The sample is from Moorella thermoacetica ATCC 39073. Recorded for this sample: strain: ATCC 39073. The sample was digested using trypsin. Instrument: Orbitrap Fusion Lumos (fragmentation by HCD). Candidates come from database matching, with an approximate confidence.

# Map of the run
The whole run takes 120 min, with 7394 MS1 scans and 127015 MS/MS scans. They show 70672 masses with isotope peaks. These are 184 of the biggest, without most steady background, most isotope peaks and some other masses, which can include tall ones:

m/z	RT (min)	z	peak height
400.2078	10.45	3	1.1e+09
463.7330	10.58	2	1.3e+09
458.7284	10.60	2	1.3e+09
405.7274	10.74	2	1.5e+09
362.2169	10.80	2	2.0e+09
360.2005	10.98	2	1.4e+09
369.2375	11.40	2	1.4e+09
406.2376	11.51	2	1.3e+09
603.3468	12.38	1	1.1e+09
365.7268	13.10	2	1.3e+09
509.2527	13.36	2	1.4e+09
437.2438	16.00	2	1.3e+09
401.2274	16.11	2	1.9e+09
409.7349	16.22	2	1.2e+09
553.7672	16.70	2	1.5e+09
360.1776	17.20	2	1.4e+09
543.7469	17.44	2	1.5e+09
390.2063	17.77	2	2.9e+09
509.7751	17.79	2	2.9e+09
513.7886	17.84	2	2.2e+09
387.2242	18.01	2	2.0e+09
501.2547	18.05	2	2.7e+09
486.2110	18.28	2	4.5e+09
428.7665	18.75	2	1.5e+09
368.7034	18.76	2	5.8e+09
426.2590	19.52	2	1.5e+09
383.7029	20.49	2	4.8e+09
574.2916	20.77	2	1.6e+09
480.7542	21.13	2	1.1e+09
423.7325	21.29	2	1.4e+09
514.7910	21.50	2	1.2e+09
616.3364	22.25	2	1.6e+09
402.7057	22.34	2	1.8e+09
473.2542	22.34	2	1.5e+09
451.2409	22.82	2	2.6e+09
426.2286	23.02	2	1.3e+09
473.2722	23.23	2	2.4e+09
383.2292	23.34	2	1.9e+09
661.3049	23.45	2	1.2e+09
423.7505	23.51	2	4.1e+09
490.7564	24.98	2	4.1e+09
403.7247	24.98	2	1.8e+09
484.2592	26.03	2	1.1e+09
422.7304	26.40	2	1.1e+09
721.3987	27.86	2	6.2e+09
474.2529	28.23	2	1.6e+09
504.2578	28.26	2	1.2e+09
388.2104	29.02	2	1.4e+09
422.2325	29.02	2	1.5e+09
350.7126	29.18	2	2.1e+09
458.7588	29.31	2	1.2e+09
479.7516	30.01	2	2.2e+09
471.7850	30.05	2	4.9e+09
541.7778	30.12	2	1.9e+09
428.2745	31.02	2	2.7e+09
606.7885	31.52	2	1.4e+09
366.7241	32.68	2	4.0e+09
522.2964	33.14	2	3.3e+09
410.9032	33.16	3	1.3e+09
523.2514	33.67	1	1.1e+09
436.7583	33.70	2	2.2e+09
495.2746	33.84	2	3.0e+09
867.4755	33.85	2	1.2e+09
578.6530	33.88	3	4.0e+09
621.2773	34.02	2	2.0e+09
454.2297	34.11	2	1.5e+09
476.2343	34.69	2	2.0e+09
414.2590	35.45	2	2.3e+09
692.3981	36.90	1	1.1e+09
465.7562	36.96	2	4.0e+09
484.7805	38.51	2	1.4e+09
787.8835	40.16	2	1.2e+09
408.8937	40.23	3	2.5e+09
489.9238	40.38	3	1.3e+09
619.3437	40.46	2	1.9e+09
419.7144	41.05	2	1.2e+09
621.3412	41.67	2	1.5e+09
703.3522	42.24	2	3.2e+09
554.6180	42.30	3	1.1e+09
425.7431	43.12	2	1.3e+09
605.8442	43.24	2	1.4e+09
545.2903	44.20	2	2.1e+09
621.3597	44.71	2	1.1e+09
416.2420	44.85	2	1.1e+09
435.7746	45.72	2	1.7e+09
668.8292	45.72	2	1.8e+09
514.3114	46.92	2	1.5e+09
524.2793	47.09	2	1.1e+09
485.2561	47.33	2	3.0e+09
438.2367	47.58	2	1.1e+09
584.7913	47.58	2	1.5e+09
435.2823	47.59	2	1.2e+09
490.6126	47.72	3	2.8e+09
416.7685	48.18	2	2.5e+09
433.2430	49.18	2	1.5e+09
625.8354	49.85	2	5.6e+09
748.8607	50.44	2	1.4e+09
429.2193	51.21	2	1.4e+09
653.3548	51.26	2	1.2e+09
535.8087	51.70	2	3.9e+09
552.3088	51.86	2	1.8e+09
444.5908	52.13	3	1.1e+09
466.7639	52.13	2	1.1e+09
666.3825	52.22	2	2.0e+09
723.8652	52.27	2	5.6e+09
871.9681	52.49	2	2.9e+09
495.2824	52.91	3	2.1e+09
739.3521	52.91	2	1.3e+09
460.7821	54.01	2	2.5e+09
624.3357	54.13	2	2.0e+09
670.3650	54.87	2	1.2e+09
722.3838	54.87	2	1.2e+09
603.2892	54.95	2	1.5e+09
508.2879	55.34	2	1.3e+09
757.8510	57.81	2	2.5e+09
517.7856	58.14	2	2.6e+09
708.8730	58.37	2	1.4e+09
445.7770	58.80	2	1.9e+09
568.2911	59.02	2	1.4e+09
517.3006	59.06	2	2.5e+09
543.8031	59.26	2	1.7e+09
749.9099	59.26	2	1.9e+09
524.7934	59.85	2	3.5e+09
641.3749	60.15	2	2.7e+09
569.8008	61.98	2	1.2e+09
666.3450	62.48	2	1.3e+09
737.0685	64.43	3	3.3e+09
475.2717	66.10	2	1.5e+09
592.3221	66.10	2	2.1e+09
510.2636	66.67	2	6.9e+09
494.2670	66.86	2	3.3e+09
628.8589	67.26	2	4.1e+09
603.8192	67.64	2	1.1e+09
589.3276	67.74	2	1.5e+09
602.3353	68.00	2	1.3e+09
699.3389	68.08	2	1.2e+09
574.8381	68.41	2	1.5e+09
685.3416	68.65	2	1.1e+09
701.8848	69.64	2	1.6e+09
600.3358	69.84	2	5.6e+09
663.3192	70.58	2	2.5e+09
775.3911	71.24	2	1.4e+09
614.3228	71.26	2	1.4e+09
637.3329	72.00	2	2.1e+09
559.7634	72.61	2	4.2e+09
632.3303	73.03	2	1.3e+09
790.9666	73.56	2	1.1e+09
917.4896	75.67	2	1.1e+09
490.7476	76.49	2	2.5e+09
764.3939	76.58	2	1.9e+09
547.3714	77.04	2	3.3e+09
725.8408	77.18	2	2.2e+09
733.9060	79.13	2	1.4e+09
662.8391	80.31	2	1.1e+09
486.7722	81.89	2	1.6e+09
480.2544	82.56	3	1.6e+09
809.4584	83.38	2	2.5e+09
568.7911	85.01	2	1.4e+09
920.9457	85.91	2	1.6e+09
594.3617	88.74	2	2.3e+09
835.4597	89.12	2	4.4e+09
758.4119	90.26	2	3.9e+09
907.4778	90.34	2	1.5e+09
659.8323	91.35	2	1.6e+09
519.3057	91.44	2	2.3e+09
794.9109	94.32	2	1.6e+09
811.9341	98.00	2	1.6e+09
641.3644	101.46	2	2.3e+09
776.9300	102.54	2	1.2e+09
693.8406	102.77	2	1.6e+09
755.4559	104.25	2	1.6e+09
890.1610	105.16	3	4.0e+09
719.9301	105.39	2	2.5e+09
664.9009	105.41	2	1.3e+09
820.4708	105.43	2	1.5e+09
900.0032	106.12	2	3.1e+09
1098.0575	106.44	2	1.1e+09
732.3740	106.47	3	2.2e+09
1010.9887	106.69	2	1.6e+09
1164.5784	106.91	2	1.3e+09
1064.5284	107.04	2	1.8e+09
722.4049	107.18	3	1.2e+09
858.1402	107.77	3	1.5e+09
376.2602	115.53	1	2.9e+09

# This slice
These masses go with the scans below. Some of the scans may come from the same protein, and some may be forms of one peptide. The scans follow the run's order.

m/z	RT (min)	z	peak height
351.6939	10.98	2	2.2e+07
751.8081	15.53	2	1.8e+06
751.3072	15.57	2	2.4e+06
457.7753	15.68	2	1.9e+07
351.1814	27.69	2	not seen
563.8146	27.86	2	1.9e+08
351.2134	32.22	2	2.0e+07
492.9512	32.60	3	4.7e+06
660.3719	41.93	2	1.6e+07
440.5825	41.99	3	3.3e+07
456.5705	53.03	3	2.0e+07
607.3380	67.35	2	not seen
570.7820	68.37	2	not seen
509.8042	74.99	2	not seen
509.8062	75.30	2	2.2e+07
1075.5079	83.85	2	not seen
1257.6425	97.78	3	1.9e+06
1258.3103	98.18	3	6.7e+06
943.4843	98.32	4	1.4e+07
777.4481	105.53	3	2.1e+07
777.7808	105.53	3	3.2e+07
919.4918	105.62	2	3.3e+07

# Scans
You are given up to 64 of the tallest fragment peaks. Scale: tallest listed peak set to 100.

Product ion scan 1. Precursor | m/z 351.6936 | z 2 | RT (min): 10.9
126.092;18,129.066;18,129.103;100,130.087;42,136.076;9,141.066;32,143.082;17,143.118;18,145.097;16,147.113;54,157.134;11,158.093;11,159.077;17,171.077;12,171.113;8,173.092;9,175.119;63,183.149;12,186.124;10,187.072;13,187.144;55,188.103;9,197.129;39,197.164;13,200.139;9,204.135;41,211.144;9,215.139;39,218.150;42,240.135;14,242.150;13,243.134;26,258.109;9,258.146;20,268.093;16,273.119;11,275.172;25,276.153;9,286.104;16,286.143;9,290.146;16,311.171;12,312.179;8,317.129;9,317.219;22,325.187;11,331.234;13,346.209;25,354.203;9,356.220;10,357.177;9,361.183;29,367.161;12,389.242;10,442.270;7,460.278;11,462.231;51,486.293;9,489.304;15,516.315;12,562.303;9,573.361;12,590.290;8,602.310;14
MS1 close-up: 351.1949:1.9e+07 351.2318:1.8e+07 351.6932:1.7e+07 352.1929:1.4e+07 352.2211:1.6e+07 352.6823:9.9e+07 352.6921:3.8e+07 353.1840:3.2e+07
Peak identities: y1 +K 147.113; y2 +G 204.135; y3 +A 275.172; y4 +A 346.209; y6 +GL 516.315; b2 +AD 187.072; b4 +GL 357.177; y1-H2O 129.103; y1-NH3 130.087; y2-H2O 186.124; y3-NH3 258.146; y5-NH3 442.270; a2 159.077; internal GLA 242.150
Match: ADGLAAGK 99%

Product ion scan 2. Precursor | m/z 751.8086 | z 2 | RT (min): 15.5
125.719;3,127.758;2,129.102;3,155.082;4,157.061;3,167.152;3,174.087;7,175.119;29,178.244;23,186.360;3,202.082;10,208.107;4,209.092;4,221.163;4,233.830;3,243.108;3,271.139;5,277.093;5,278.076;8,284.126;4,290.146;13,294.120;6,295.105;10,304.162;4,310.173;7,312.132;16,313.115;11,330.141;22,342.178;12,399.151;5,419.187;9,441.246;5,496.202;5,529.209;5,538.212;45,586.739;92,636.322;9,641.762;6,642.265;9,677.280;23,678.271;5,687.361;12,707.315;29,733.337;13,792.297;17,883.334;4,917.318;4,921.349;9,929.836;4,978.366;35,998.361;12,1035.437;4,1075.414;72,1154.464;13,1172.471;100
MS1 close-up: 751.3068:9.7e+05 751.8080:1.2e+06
Peak identities: y1 +R 175.119; y2 +D 290.146; y3 +E 419.187; y5 +EE 677.280; y6 +D 792.297; y7 +E 921.349; y8 +G 978.366; y9 +P 1075.414; y9^2 538.212; y10 +P 1172.471; y10^2 586.739; b2 +NS 202.082; b3 +Q 330.141; y9-H2O^2 529.209; y10-H2O 1154.464; y11-H2O^2 641.762; b3-H2O 312.132; b3-NH3 313.115; a2 174.087; internal PG 155.082; internal PGE 284.126; internal PGED 399.151; internal PPGED 496.202; y11-H2O^2 M+1 642.265
Match: NSQPPGEDEEEDR via the M+1 peak 99%

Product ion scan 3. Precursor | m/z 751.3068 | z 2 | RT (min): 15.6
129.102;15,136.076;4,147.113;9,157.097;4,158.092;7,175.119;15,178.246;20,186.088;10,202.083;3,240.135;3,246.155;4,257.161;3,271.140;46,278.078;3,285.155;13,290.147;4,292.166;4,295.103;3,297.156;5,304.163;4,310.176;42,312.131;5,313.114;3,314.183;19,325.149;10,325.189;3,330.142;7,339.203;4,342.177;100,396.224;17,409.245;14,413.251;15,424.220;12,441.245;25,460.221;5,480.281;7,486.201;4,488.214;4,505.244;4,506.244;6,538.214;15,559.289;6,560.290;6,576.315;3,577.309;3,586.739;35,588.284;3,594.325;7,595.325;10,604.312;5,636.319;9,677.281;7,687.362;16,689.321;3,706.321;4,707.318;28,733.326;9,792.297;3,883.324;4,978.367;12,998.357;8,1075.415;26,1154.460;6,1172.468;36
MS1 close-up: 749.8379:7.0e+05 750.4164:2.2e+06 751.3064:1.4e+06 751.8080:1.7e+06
Peak identities: y1 +R 175.119; y2 +D 290.147; y5 +EEE 677.281; y6 +D 792.297; y8 +GE 978.367; y9 +P 1075.415; y9^2 538.214; y10 +P 1172.468; y10^2 586.739; b2 +NS 202.083; b3 +Q 330.142; y1-NH3 158.092; y10-H2O 1154.460; b3-H2O 312.131; b3-NH3 313.114; b5-H2O 506.244
Match: NSQPPGEDEEEDR 99%

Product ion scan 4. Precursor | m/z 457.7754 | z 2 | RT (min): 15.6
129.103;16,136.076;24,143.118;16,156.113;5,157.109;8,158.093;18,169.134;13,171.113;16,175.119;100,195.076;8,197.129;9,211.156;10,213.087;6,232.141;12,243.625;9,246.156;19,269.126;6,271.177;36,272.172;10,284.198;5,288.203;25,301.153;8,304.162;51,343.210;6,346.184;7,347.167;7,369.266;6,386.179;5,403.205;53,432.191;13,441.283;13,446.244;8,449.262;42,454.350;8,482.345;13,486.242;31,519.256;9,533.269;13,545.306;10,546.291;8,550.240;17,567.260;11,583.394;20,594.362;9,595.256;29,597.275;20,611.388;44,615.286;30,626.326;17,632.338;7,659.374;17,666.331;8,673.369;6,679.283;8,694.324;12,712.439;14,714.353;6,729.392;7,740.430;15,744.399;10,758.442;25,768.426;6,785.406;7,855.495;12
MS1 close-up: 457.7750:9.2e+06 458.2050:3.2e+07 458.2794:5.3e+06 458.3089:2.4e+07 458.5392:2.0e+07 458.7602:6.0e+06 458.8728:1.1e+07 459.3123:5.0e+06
Peak identities: y1 +R 175.119; y2 +E 304.162; y4 +LE 546.291; y5 +I 659.374; y6 +V 758.442; b4 482.345; b5 +E 611.388; b6 +E 740.430; y1-H2O 157.109; y1-NH3 158.093; b5-NH3 594.362; a4 454.350; a5 583.394; a6 712.439; precursor-NH3^2 449.262
Match: RVILEER 99%
Probable second peptide in the scan: KGDMYVEM(+15.99)GGNR, 3+, precursor 458.20. Ions: b3 301.153; y3 346.184; y4 403.205; b4 432.191; y5 550.240; b5 595.256; y6 679.283; b6 694.324

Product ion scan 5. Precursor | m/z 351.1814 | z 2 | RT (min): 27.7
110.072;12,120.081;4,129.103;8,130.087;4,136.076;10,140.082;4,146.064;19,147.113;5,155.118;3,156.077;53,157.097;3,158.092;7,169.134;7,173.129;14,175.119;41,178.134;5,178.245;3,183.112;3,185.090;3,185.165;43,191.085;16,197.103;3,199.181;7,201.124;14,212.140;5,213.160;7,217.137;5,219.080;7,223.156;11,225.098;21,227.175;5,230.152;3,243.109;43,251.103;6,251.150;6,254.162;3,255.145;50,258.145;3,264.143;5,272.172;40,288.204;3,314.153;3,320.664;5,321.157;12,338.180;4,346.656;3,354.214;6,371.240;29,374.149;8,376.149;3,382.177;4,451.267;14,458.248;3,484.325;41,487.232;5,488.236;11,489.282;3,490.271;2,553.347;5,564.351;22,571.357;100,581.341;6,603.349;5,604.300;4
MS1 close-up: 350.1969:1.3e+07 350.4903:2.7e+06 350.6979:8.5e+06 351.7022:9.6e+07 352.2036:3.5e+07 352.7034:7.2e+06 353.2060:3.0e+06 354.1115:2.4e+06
Peak identities: y1 +R 175.119; y5 489.282; y6 +D 604.300; y1-NH3 158.092; a2 185.090
Match: PDAATAR 25% or other 75%

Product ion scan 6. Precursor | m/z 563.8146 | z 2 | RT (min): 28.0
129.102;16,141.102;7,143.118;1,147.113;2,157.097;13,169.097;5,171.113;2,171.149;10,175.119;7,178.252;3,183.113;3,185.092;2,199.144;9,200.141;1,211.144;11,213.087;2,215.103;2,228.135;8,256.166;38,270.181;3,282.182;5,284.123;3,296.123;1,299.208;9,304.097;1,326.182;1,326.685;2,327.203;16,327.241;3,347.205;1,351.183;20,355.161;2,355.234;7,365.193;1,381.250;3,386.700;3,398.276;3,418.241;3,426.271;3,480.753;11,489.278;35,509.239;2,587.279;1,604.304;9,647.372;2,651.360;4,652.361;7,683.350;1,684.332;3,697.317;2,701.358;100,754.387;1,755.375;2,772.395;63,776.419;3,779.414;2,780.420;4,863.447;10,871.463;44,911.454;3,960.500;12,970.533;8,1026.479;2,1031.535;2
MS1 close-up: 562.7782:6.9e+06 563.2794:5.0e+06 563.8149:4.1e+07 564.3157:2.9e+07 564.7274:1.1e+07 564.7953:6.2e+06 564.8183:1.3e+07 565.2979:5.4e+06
Peak identities: y1 +R 175.119; y3 +TA 347.205; y4 +A 418.241; y5 +A 489.278; y6 +D 604.304; y7 +P 701.358; y7^2 351.183; y8 +A 772.395; y8^2 386.700; y9 +V 871.463; y10 +V 970.533; b2 +GV 157.097; b3 +V 256.166; b4 +V 355.234; b5 +A 426.271; b9 780.420; y6-NH3 587.279; y7-H2O 683.350; y7-NH3 684.332; y8-H2O 754.387; y8-NH3 755.375; a2 129.102; a4 327.241; a5 398.276; internal AP-CO 141.102; internal VA-CO 143.118; internal AP 169.097; internal VA 171.113; internal VV-CO 171.149; internal PD-CO 185.092; internal VV 199.144; internal PD 213.087; internal VVA 270.181; internal APD 284.123; internal APDA 355.161
Match: GVVVAPDAATAR 99%

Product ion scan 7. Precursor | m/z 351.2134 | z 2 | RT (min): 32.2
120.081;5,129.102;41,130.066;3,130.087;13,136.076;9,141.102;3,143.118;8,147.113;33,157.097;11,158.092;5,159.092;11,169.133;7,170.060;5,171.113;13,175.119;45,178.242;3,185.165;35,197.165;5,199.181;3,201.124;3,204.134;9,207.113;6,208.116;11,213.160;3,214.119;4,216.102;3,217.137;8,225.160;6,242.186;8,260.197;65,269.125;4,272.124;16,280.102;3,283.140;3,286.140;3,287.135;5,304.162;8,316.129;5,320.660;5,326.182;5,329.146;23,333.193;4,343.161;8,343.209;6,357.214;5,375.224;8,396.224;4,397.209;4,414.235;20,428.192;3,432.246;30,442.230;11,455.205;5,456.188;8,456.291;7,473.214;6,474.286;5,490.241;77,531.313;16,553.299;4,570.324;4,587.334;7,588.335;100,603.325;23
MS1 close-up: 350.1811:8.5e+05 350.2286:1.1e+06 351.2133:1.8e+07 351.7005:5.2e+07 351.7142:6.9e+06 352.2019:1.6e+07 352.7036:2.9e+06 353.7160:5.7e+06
Peak identities: y1 +K 147.113; y2 +L 260.197; y3 +D 375.224; y4 +G 432.246; y5 +V 531.313; y6 +G 588.335; b2 +IG 171.113; b5 +VGD 442.230; y1-H2O 129.102; y1-NH3 130.087; y3-H2O 357.214; y4-H2O 414.235; y6-H2O 570.324; a2 143.118; a3 242.186; internal GV 157.097; internal GVG 214.119; internal VGD 272.124; internal GDL 286.140; internal GVGD 329.146
Match: IGVGDLK 99%

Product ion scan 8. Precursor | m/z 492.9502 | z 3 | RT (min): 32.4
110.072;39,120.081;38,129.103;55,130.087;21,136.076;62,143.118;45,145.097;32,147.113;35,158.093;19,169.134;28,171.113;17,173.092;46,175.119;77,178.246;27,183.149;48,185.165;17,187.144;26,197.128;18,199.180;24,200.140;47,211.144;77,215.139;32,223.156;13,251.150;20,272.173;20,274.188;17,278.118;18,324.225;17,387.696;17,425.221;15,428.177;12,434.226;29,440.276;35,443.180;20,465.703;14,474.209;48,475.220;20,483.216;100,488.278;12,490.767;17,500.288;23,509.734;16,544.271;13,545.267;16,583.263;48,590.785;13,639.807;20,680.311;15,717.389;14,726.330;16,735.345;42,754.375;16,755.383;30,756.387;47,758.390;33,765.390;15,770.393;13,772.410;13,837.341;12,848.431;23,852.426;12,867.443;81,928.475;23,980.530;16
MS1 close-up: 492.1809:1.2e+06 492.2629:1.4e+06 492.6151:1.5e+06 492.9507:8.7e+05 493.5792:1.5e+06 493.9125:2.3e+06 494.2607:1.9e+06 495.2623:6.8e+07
Peak identities: y1 +R 175.119; y3 +HK 440.276; y6 +SQD 770.393; y7 +P 867.443; y7^2 434.226; y8 +L 980.530; y8^2 490.767; b2 +TA 173.092; y1-NH3 158.093; y7-H2O^2 425.221; a2 145.097; internal PSQD 428.177; immonium H 110.072
Match: TAIPLLPSQDHKR via the M+1 peak 99%

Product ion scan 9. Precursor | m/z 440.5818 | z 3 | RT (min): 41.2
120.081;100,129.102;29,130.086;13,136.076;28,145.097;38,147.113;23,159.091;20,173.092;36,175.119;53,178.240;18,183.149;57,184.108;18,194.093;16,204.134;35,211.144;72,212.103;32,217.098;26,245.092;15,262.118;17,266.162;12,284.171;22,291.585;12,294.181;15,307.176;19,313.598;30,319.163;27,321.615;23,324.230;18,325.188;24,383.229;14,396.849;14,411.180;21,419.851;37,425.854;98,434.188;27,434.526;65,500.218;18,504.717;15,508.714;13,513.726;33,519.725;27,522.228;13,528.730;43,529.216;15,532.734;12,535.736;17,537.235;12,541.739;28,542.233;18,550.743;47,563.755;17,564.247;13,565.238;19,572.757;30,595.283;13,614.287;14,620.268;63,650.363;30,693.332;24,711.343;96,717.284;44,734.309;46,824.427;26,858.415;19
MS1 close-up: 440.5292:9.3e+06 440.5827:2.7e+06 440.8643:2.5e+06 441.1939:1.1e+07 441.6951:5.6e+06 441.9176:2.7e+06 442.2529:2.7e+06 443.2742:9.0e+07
Peak identities: y1 +K 147.113; y2 +H 284.171; y5 +SQD 614.287; y6 +P 711.343; y7 +L 824.427; b2 +TA 173.092; b4 +IP 383.229; y1-H2O 129.102; y1-NH3 130.086; y2-H2O 266.162; y6-H2O 693.332; a2 145.097
Match: TAIPLLPSQDHK 99%

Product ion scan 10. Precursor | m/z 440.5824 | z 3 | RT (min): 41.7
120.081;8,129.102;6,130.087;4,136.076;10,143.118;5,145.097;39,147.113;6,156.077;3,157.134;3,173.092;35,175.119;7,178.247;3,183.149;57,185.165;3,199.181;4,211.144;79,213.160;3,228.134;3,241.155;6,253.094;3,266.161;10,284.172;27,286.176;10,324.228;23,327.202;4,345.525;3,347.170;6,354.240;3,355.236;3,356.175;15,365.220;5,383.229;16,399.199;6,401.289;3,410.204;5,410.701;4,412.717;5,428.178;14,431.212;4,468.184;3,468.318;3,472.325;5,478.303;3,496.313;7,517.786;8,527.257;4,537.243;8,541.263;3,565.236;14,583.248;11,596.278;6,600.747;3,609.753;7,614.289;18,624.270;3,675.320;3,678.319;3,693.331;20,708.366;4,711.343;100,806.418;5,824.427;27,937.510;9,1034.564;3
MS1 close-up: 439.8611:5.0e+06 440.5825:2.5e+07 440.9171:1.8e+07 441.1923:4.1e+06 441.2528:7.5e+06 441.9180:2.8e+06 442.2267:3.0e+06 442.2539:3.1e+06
Same precursor as scan 9 and at about the same time. Shared peaks include that scan's b2, b4, y1, y2, y5, y6 and y7.
Peak identities: y1 +K 147.113; y2 +H 284.172; y3 +D 399.199; y4 +Q 527.257; y5 +S 614.289; y6 +P 711.343; y6^2 356.175; y7 +L 824.427; y7^2 412.717; y8 +L 937.510; y9 +P 1034.564; y9^2 517.786; y9^3 345.525; b2 +TA 173.092; b3 +I 286.176; b4 +P 383.229; b5 +L 496.313; y1-H2O 129.102; y1-NH3 130.087; y2-H2O 266.161; y5-H2O 596.278; y6-H2O 693.331; y6-H2O^2 347.170; y7-H2O 806.418; b4-H2O 365.220; b5-H2O 478.303; a2 145.097; a4 355.236; a5 468.318; internal IP-CO 183.149; internal IP 211.144; internal DH 253.094; internal IPL 324.228; internal PSQD 428.178; internal SQDH 468.184; internal PSQDH 565.236
Match: TAIPLLPSQDHK 99%

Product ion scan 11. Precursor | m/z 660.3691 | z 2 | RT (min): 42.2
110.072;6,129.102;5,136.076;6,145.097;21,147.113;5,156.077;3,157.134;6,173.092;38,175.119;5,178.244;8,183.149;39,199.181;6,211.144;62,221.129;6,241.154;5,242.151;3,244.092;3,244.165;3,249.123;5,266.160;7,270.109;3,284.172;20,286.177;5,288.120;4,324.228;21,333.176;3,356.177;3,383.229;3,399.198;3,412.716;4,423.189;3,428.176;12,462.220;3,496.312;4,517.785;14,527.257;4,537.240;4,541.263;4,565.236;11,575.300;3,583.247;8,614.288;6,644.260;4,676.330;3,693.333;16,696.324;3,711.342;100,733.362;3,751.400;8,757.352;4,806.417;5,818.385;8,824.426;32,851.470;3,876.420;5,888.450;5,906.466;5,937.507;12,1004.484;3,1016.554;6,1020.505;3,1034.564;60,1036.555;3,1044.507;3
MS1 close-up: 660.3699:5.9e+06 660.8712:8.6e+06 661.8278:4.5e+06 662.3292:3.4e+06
The same neutral mass as scan 9, at another charge. The peaks in common include that scan's b2, b4, y1, y2, y5, y6 and y7.
Peak identities: y1 +K 147.113; y2 +H 284.172; y3 +D 399.198; y4 +Q 527.257; y5 +S 614.288; y6 +P 711.342; y6^2 356.177; y7 +L 824.426; y7^2 412.716; y8 +L 937.507; y9 +P 1034.564; y9^2 517.785; b2 +TA 173.092; b3 +I 286.177; b4 +P 383.229; b5 +L 496.312; y1-H2O 129.102; y2-H2O 266.160; y6-H2O 693.333; y7-H2O 806.417; y9-H2O 1016.554; a2 145.097; internal IP-CO 183.149; internal IP 211.144; internal QD 244.092; internal IPL 324.228; internal PSQD 428.176; internal PSQDH 565.236; immonium H 110.072
Match: TAIPLLPSQDHK 99%

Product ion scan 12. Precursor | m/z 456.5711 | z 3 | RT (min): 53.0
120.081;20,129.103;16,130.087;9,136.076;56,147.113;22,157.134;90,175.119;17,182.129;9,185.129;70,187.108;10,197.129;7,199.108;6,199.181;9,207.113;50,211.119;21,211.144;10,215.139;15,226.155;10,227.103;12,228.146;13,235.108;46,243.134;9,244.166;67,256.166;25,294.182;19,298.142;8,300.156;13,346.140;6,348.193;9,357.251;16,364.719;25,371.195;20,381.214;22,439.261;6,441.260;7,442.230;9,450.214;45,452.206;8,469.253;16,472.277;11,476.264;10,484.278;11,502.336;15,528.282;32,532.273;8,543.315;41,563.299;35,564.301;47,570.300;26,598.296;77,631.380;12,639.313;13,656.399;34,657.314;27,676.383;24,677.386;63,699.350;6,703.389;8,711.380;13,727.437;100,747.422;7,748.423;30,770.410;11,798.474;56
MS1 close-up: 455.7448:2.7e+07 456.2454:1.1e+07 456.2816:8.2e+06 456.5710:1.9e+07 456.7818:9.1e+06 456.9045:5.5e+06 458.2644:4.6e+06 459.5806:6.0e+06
Peak identities: y1 +K 147.113; y2 +F 294.182; y3 +S 381.214; y4 +F 528.282; y6 +LE 770.410; b2 +AR 228.146; b5 +PGS 469.253; b6 +E 598.296; b7 +L 711.380; y1-H2O 129.103; y1-NH3 130.087; y5-H2O 639.313; b2-NH3 211.119; a5 441.260; a6 570.300; immonium F 120.081
Match: ARPGSELEFSFK 99%
Probable second peptide in the scan: YALLGSMR, 2+, precursor 455.74. Ions: y1 175.119; b2 235.108; b3 348.193; y4 450.214; y5 563.299; y6 676.383; y7 747.422

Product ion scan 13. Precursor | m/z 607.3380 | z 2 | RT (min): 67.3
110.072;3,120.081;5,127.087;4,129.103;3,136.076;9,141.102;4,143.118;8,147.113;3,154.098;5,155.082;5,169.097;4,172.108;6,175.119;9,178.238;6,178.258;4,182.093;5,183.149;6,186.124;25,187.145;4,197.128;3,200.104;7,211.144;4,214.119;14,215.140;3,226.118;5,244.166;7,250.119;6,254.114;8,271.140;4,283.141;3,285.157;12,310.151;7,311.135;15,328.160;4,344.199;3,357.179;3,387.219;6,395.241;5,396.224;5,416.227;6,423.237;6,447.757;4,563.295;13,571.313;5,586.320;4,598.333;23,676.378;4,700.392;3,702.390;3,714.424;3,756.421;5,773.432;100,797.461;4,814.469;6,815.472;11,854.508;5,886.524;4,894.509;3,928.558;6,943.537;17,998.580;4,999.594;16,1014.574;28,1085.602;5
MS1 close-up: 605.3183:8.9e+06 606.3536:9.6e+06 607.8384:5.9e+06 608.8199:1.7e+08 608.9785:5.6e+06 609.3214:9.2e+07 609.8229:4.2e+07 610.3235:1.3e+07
Peak identities: y1 +R 175.119; y4 +GPS 416.227; y5 +F 563.295; y6 +I 676.378; y7 +P 773.432; y7^2 387.219; y8 +L 886.524; y9 +G 943.537; y10 +A 1014.574; y11 +A 1085.602; b2 +QA 200.104; b3 +A 271.140; b4 +G 328.160; b2-H2O 182.093; b3-NH3 254.114; b4-H2O 310.151; b4-NH3 311.135; b5-H2O 423.237; a2 172.108; precursor-H2O^2 598.333; internal GP-CO 127.087; internal GP 155.082; internal LP-CO 183.149; internal LP 211.144; immonium F 120.081
Match: QAAGLPIFGPSR 99%

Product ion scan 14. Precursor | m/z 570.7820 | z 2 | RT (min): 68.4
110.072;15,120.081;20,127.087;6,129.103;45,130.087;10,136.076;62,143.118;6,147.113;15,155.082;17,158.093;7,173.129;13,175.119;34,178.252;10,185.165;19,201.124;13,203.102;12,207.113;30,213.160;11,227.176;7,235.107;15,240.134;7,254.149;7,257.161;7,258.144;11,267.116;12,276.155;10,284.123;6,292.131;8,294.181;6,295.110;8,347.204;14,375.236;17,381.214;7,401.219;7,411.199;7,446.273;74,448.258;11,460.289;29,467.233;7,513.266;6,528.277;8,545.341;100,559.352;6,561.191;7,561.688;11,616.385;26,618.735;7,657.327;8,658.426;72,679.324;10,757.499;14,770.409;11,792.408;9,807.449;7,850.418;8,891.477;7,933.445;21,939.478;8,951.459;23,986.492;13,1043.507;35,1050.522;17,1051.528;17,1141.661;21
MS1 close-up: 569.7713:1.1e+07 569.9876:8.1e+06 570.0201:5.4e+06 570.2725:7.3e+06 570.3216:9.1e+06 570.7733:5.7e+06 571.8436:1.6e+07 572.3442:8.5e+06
Relative to scan 12, this peptide measures about 227.14 Da lighter. The peaks in common include scan 12's y1, y2, y3, y4 and y6.
Peak identities: y1 +K 147.113; y2 +F 294.181; y3 +S 381.214; y4 +F 528.277; y5 +E 657.327; y6 +L 770.409; y8 +SE 986.492; y9 +G 1043.507; b2 +PG 155.082; y1-H2O 129.103; y1-NH3 130.087; a2 127.087; immonium F 120.081
Match: PGSELEFSFK 90%

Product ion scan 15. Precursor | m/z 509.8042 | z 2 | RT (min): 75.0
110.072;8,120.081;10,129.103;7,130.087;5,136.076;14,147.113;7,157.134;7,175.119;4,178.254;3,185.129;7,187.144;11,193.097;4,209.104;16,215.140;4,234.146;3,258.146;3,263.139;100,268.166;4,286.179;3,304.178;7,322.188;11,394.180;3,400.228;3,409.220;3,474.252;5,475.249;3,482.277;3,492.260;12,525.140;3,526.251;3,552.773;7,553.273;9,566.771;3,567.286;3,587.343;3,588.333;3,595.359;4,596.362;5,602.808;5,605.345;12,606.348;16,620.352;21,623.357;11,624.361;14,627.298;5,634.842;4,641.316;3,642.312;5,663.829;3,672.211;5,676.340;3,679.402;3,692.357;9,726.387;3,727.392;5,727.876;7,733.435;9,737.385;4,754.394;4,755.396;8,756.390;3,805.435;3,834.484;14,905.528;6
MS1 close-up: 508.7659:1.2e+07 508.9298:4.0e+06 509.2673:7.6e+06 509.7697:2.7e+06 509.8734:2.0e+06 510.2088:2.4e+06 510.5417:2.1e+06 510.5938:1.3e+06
Peak identities: y1 +R 175.119; y5 620.352; y6 +L 733.435; y7 +T 834.484; y8 +A 905.528; b2 +LA 185.129; b3 +T 286.179; b3-H2O 268.166; a2 157.134; immonium F 120.081
Match: LATLGQFLR 98%

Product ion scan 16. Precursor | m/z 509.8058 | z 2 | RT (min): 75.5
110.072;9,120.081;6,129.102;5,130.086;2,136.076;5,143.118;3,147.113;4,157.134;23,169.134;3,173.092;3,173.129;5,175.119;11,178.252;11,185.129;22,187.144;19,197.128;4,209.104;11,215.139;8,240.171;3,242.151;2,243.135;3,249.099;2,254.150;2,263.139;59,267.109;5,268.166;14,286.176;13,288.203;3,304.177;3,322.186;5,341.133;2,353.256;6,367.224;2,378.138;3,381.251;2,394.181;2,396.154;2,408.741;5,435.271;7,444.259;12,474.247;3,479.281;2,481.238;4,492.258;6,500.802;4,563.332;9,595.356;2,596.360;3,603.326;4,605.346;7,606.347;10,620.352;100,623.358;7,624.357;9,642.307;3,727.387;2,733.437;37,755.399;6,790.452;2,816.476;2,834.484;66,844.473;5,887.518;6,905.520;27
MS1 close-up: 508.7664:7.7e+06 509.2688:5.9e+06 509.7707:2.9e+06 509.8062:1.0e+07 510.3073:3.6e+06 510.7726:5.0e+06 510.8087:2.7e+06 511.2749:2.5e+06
Same precursor as scan 15. Shared peaks include that scan's b2, b3, y1, y5, y6, y7 and y8.
Peak identities: y1 +R 175.119; y2 +L 288.203; y3 +F 435.271; y4 +Q 563.332; y5 +G 620.352; y6 +L 733.437; y6^2 367.224; y7 +T 834.484; y8 +A 905.520; b2 +LA 185.129; b3 +T 286.176; y5-NH3 603.326; y7-H2O 816.476; y7-H2O^2 408.741; y8-H2O 887.518; y8-H2O^2 444.259; b3-H2O 268.166; b4-H2O 381.251; a2 157.134; precursor-H2O^2 500.802; internal AT 173.092; internal TL-CO 187.144; internal TL-H2O 197.128; internal TL 215.139; immonium F 120.081
Match: LATLGQFLR 99%

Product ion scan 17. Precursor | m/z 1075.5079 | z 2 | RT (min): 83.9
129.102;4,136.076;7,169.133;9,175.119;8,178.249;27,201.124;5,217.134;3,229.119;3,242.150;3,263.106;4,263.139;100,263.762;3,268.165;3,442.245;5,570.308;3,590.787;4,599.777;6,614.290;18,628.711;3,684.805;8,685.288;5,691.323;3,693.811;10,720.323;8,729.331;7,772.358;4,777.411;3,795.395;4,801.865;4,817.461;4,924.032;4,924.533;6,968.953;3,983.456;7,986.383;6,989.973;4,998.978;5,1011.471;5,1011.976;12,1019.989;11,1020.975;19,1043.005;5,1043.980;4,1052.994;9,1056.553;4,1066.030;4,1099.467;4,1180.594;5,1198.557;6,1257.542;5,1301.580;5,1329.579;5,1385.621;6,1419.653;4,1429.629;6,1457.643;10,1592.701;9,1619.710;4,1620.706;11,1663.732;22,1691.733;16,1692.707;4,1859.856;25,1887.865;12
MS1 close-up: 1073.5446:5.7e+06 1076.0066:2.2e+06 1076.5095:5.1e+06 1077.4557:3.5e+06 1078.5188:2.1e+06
Peak identities: y2 +PF 263.139; b4 442.245; b6 +GD 614.290; b8 +TG 772.358; b10 +PN 983.456; b13 +TGG 1198.557; b13^2 599.777; b14 +M 1329.579; b15^2 +G 693.811; b16 +A 1457.643; b16^2 729.331; b17 +Y 1620.706; b18 +A 1691.733; b20 +PV 1887.865; b15-H2O^2 684.805; b15-NH3^2 685.288; b16-H2O^2 720.323; internal APV 268.165; immonium Y 136.076
Match: RVGEGDTGPNTGGMGAYAPVPF 99%

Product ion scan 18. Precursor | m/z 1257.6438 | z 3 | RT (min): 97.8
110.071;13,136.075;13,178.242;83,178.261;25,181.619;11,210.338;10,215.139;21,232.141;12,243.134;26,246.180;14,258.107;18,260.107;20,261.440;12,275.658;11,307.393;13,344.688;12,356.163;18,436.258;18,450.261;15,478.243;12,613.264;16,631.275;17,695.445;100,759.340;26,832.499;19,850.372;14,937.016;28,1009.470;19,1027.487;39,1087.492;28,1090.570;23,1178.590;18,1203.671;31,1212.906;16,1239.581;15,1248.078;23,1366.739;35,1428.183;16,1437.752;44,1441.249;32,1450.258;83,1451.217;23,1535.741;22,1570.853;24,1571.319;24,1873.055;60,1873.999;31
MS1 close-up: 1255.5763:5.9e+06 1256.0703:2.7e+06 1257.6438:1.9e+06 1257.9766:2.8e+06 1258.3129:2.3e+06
Peak identities: y2 +VK 246.180; y7 695.445; y8 +H 832.499; y10 +EE 1090.570; y11 +L 1203.671; y12 +Y 1366.739; y13 +A 1437.752; y18 1873.055; y18^2 937.016; y28^2 1450.258; y31^2 +AGI 1570.853; b2 +EL 243.134; b5 +MQE 631.275; b7 +AG 759.340; y28-H2O^2 1441.249; b3-H2O 356.163; b5-H2O 613.264; a2 215.139; internal QE 258.107; internal MQ 260.107; internal PGPAL 436.258; internal PTAAH 478.243; immonium H 110.071; immonium Y 136.075
Match: ELMQEAGIPTAAHATFTEPGPALAYLEEHPGPVVVK 90%

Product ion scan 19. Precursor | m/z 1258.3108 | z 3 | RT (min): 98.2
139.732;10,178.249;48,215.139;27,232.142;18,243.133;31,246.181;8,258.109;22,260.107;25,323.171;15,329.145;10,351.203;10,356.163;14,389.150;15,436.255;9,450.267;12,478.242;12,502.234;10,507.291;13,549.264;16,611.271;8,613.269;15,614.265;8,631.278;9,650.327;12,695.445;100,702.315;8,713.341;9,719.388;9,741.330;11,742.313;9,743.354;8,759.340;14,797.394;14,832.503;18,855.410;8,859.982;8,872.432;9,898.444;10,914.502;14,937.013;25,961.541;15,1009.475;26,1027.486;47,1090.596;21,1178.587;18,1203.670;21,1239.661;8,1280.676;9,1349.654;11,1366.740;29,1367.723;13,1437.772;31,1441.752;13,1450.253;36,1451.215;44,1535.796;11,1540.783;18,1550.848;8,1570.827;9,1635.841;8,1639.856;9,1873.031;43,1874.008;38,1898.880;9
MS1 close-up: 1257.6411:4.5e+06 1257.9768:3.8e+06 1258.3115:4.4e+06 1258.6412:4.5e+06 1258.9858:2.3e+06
Peak identities: y2 +VK 246.181; y7 695.445; y8 +H 832.503; y9 +E 961.541; y10 +E 1090.596; y11 +L 1203.670; y12 +Y 1366.740; y13 +A 1437.772; y13^2 719.388; y14 +L 1550.848; y16^2 +PA 859.982; y18 +PG 1873.031; y18^2 937.013; y28^2 1450.253; y31^2 +AGI 1570.827; b2 +EL 243.133; b4 +MQ 502.234; b5 +E 631.278; b6 +A 702.315; b7 +G 759.340; b8 +I 872.432; b13 1349.654; b18 1898.880; y28-NH3^2 1441.752; b3-H2O 356.163; b5-H2O 613.269; b7-H2O 741.330; b7-NH3 742.313; a2 215.139; internal QE 258.109; internal MQ 260.107; internal PGPA 323.171; internal QEA 329.145; internal PGPV 351.203; internal MQE 389.150; internal PGPAL 436.255; internal PTAAH 478.242; internal PGPALA 507.291
Match: ELMQEAGIPTAAHATFTEPGPALAYLEEHPGPVVVK via the M+2 peak 99%

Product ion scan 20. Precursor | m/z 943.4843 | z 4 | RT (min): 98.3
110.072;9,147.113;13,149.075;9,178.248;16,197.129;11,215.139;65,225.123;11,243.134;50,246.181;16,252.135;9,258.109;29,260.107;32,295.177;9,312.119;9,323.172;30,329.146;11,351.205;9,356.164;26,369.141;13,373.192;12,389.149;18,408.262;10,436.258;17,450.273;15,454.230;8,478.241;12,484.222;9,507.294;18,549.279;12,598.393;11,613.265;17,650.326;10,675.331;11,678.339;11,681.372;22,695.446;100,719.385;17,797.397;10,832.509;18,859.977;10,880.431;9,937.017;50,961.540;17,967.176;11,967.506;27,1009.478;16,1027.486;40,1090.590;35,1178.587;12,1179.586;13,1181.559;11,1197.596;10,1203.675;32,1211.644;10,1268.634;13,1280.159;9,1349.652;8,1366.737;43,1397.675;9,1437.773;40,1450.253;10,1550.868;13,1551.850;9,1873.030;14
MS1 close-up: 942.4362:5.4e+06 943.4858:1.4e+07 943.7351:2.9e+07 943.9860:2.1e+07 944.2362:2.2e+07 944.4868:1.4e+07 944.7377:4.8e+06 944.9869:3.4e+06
Same neutral mass as scan 18, in a different charge state. The peaks in common include that scan's y8, y10, y11, y12, y13, y18, y18^2 and y28^2.
Peak identities: y1 +K 147.113; y2 +V 246.181; y6 598.393; y7 +P 695.446; y8 +H 832.509; y9 +E 961.540; y10 +E 1090.590; y11 +L 1203.675; y12 +Y 1366.737; y13 +A 1437.773; y13^2 719.385; y14 +L 1550.868; y16^2 +PA 859.977; y18 +PG 1873.030; y18^2 937.017; y23^2 1211.644; y24^2 +H 1280.159; y28^2 1450.253; y28^3 967.176; b2 +EL 243.134; b13 1349.652; b13^2 675.331; b2-H2O 225.123; b3-H2O 356.164; b4-H2O 484.222; b5-H2O 613.265; a2 215.139; internal PV 197.129; internal PGP 252.135; internal QE 258.109; internal MQ 260.107; internal PGPA 323.172; internal QEA 329.146; internal PGPV 351.205; internal LMQ 373.192; internal MQE 389.149; internal PGPAL 436.258; internal PGPVV 450.273; internal PTAAH 478.241; internal PGPALA 507.294; internal PTAAHA 549.279; immonium H 110.072; y28^3 M+1 967.506
Match: ELMQEAGIPTAAHATFTEPGPALAYLEEHPGPVVVK 90%

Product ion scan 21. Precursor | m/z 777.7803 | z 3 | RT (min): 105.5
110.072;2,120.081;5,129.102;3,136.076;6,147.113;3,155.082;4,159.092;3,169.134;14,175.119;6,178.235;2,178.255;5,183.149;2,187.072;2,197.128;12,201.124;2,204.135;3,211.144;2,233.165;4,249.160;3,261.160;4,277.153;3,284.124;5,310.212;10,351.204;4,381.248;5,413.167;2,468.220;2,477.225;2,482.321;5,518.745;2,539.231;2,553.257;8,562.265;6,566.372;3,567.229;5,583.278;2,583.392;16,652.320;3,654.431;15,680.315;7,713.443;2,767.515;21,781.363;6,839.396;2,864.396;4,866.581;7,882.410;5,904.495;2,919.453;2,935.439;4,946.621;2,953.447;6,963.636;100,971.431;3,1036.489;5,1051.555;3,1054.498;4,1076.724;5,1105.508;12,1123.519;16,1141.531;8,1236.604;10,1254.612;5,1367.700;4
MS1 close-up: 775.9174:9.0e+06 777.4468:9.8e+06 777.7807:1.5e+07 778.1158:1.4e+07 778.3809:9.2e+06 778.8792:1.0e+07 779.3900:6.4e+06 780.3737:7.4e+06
Peak identities: y1 +R 175.119; y5 583.392; y6 +A 654.431; y7 +L 767.515; y8 +V 866.581; y9 +P 963.636; y9^2 482.321; y10 +I 1076.724; b2 +AD 187.072; b5 +WGH 567.229; b6 +L 680.315; b7 +T 781.363; b8 +T 882.410; b9 +A 953.447; b9^2 477.225; b10 +T 1054.498; b11 +S 1141.531; b12 +I 1254.612; b13 +I 1367.700; y5-NH3 566.372; b8-H2O 864.396; b9-H2O 935.439; b9-H2O^2 468.220; b10-H2O 1036.489; b10-H2O^2 518.745; b11-H2O 1123.519; b11-H2O^2 562.265; b12-H2O 1236.604; a6 652.320; internal PV-CO 169.134; internal IP-CO 183.149; internal PV 197.128; internal SI 201.124; internal IP 211.144; internal IPV 310.212; internal PVLA 381.248; immonium H 110.072; immonium W 159.092
Match: ADWGHLTTATSIIPVLAPVLVR via the M+1 peak 99%

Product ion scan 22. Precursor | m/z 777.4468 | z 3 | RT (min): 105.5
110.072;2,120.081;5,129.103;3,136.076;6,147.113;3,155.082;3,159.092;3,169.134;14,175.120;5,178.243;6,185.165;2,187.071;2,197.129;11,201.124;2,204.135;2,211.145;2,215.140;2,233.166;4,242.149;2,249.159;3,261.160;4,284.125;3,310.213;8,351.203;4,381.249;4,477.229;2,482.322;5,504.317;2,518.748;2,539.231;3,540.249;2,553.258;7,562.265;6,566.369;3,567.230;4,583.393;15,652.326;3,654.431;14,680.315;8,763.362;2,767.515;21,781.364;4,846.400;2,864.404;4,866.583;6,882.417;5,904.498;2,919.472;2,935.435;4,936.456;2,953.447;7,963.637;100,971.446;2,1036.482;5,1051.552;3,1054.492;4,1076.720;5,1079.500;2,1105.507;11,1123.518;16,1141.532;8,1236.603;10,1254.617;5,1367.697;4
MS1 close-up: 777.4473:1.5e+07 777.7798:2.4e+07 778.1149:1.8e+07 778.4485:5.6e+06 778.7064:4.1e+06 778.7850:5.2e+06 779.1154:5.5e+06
Peak identities: y1 +R 175.120; y5 583.393; y6 +A 654.431; y7 +L 767.515; y8 +V 866.583; y9 +P 963.637; y9^2 482.322; y10 +I 1076.720; b2 +AD 187.071; b5 +WGH 567.230; b6 +L 680.315; b7 +T 781.364; b8 +T 882.417; b9 +A 953.447; b9^2 477.229; b10 +T 1054.492; b11 +S 1141.532; b12 +I 1254.617; b13 +I 1367.697; y5-NH3 566.369; b8-H2O 864.404; b9-H2O 935.435; b10-H2O 1036.482; b10-H2O^2 518.748; b11-H2O 1123.518; b11-H2O^2 562.265; b12-H2O 1236.603; a6 652.326; internal PV-CO 169.134; internal PV 197.129; internal SI 201.124; internal IP 211.145; internal LT 215.140; internal IPV 310.213; internal PVLA 381.249; immonium H 110.072; immonium W 159.092
Match: ADWGHLTTATSIIPVLAPVLVR 99%

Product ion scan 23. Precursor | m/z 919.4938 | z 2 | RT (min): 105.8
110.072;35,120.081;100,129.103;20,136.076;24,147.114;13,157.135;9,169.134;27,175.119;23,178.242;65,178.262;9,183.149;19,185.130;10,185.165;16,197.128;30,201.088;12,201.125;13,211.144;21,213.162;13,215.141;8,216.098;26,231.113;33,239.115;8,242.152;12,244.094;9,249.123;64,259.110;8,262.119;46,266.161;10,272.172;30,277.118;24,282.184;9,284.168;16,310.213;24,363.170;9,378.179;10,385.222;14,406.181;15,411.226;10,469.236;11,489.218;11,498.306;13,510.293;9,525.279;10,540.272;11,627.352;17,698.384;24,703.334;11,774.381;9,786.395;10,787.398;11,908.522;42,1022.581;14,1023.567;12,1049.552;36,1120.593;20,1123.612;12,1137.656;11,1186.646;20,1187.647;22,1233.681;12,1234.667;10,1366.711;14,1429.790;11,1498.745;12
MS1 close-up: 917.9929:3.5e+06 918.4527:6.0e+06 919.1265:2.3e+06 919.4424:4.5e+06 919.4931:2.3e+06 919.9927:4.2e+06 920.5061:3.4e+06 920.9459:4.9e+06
Peak identities: y1 +K 147.114; y4 +YVT 510.293; y9 1049.552; y9^2 525.279; y10 +A 1120.593; y11 +I 1233.681; y13 +PV 1429.790; b2 +FN 262.119; y1-H2O 129.103; b4-NH3 489.218; internal PVI 310.213; internal APLE 411.226; internal PLEEAY 703.334; immonium F 120.081; immonium Y 136.076
Match: FNFPVIAPLEEAYVTK 90%

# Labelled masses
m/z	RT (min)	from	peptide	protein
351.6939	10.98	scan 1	ADGLAAGK	purD
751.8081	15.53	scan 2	NSQPPGEDEEEDR via the M+1 peak	DUF177 domain-containing protein (Q2RJY2)
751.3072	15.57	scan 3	NSQPPGEDEEEDR	DUF177 domain-containing protein (Q2RJY2)
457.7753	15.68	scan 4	RVILEER	purD
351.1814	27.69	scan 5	PDAATAR (only a guess)	purD, if the peptide is right
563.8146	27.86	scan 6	GVVVAPDAATAR	purD
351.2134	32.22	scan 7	IGVGDLK	DUF177 domain-containing protein (Q2RJY2)
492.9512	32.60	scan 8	TAIPLLPSQDHKR via the M+1 peak	purD
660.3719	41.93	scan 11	TAIPLLPSQDHK	purD
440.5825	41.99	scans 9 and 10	TAIPLLPSQDHK	purD
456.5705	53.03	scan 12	ARPGSELEFSFK	DUF177 domain-containing protein (Q2RJY2)
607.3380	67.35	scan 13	QAAGLPIFGPSR	purD
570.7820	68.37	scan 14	PGSELEFSFK	DUF177 domain-containing protein (Q2RJY2)
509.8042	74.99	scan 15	LATLGQFLR	DUF177 domain-containing protein (Q2RJY2)
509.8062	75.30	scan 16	LATLGQFLR	DUF177 domain-containing protein (Q2RJY2)
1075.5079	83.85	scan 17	RVGEGDTGPNTGGMGAYAPVPF	purD
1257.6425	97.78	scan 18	ELMQEAGIPTAAHATFTEPGPALAYLEEHPGPVVVK	purD
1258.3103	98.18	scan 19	ELMQEAGIPTAAHATFTEPGPALAYLEEHPGPVVVK via the M+2 peak	purD
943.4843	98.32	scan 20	ELMQEAGIPTAAHATFTEPGPALAYLEEHPGPVVVK	purD
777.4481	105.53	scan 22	ADWGHLTTATSIIPVLAPVLVR	DUF177 domain-containing protein (Q2RJY2)
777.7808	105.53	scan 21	ADWGHLTTATSIIPVLAPVLVR via the M+1 peak	DUF177 domain-containing protein (Q2RJY2)
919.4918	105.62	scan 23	FNFPVIAPLEEAYVTK	DUF177 domain-containing protein (Q2RJY2)

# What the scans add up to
- Scans 1, 4, 6, 8, 9, 10, 11, 13, 17, 18, 19 and 20: 8 peptides of Phosphoribosylamine--glycine ligase (purD, Q2RGV0). These scans cover residues 83-94, 108-163, 180-186 and 202-235 of its 421 residues. Scan 5 may belong here too.
- Scans 2, 3, 7, 12, 14, 15, 16, 21, 22 and 23: 7 peptides of DUF177 domain-containing protein (Moth_0941, Q2RJY2). These scans cover residues 4-44, 75-103 and 164-172 of its 193 residues.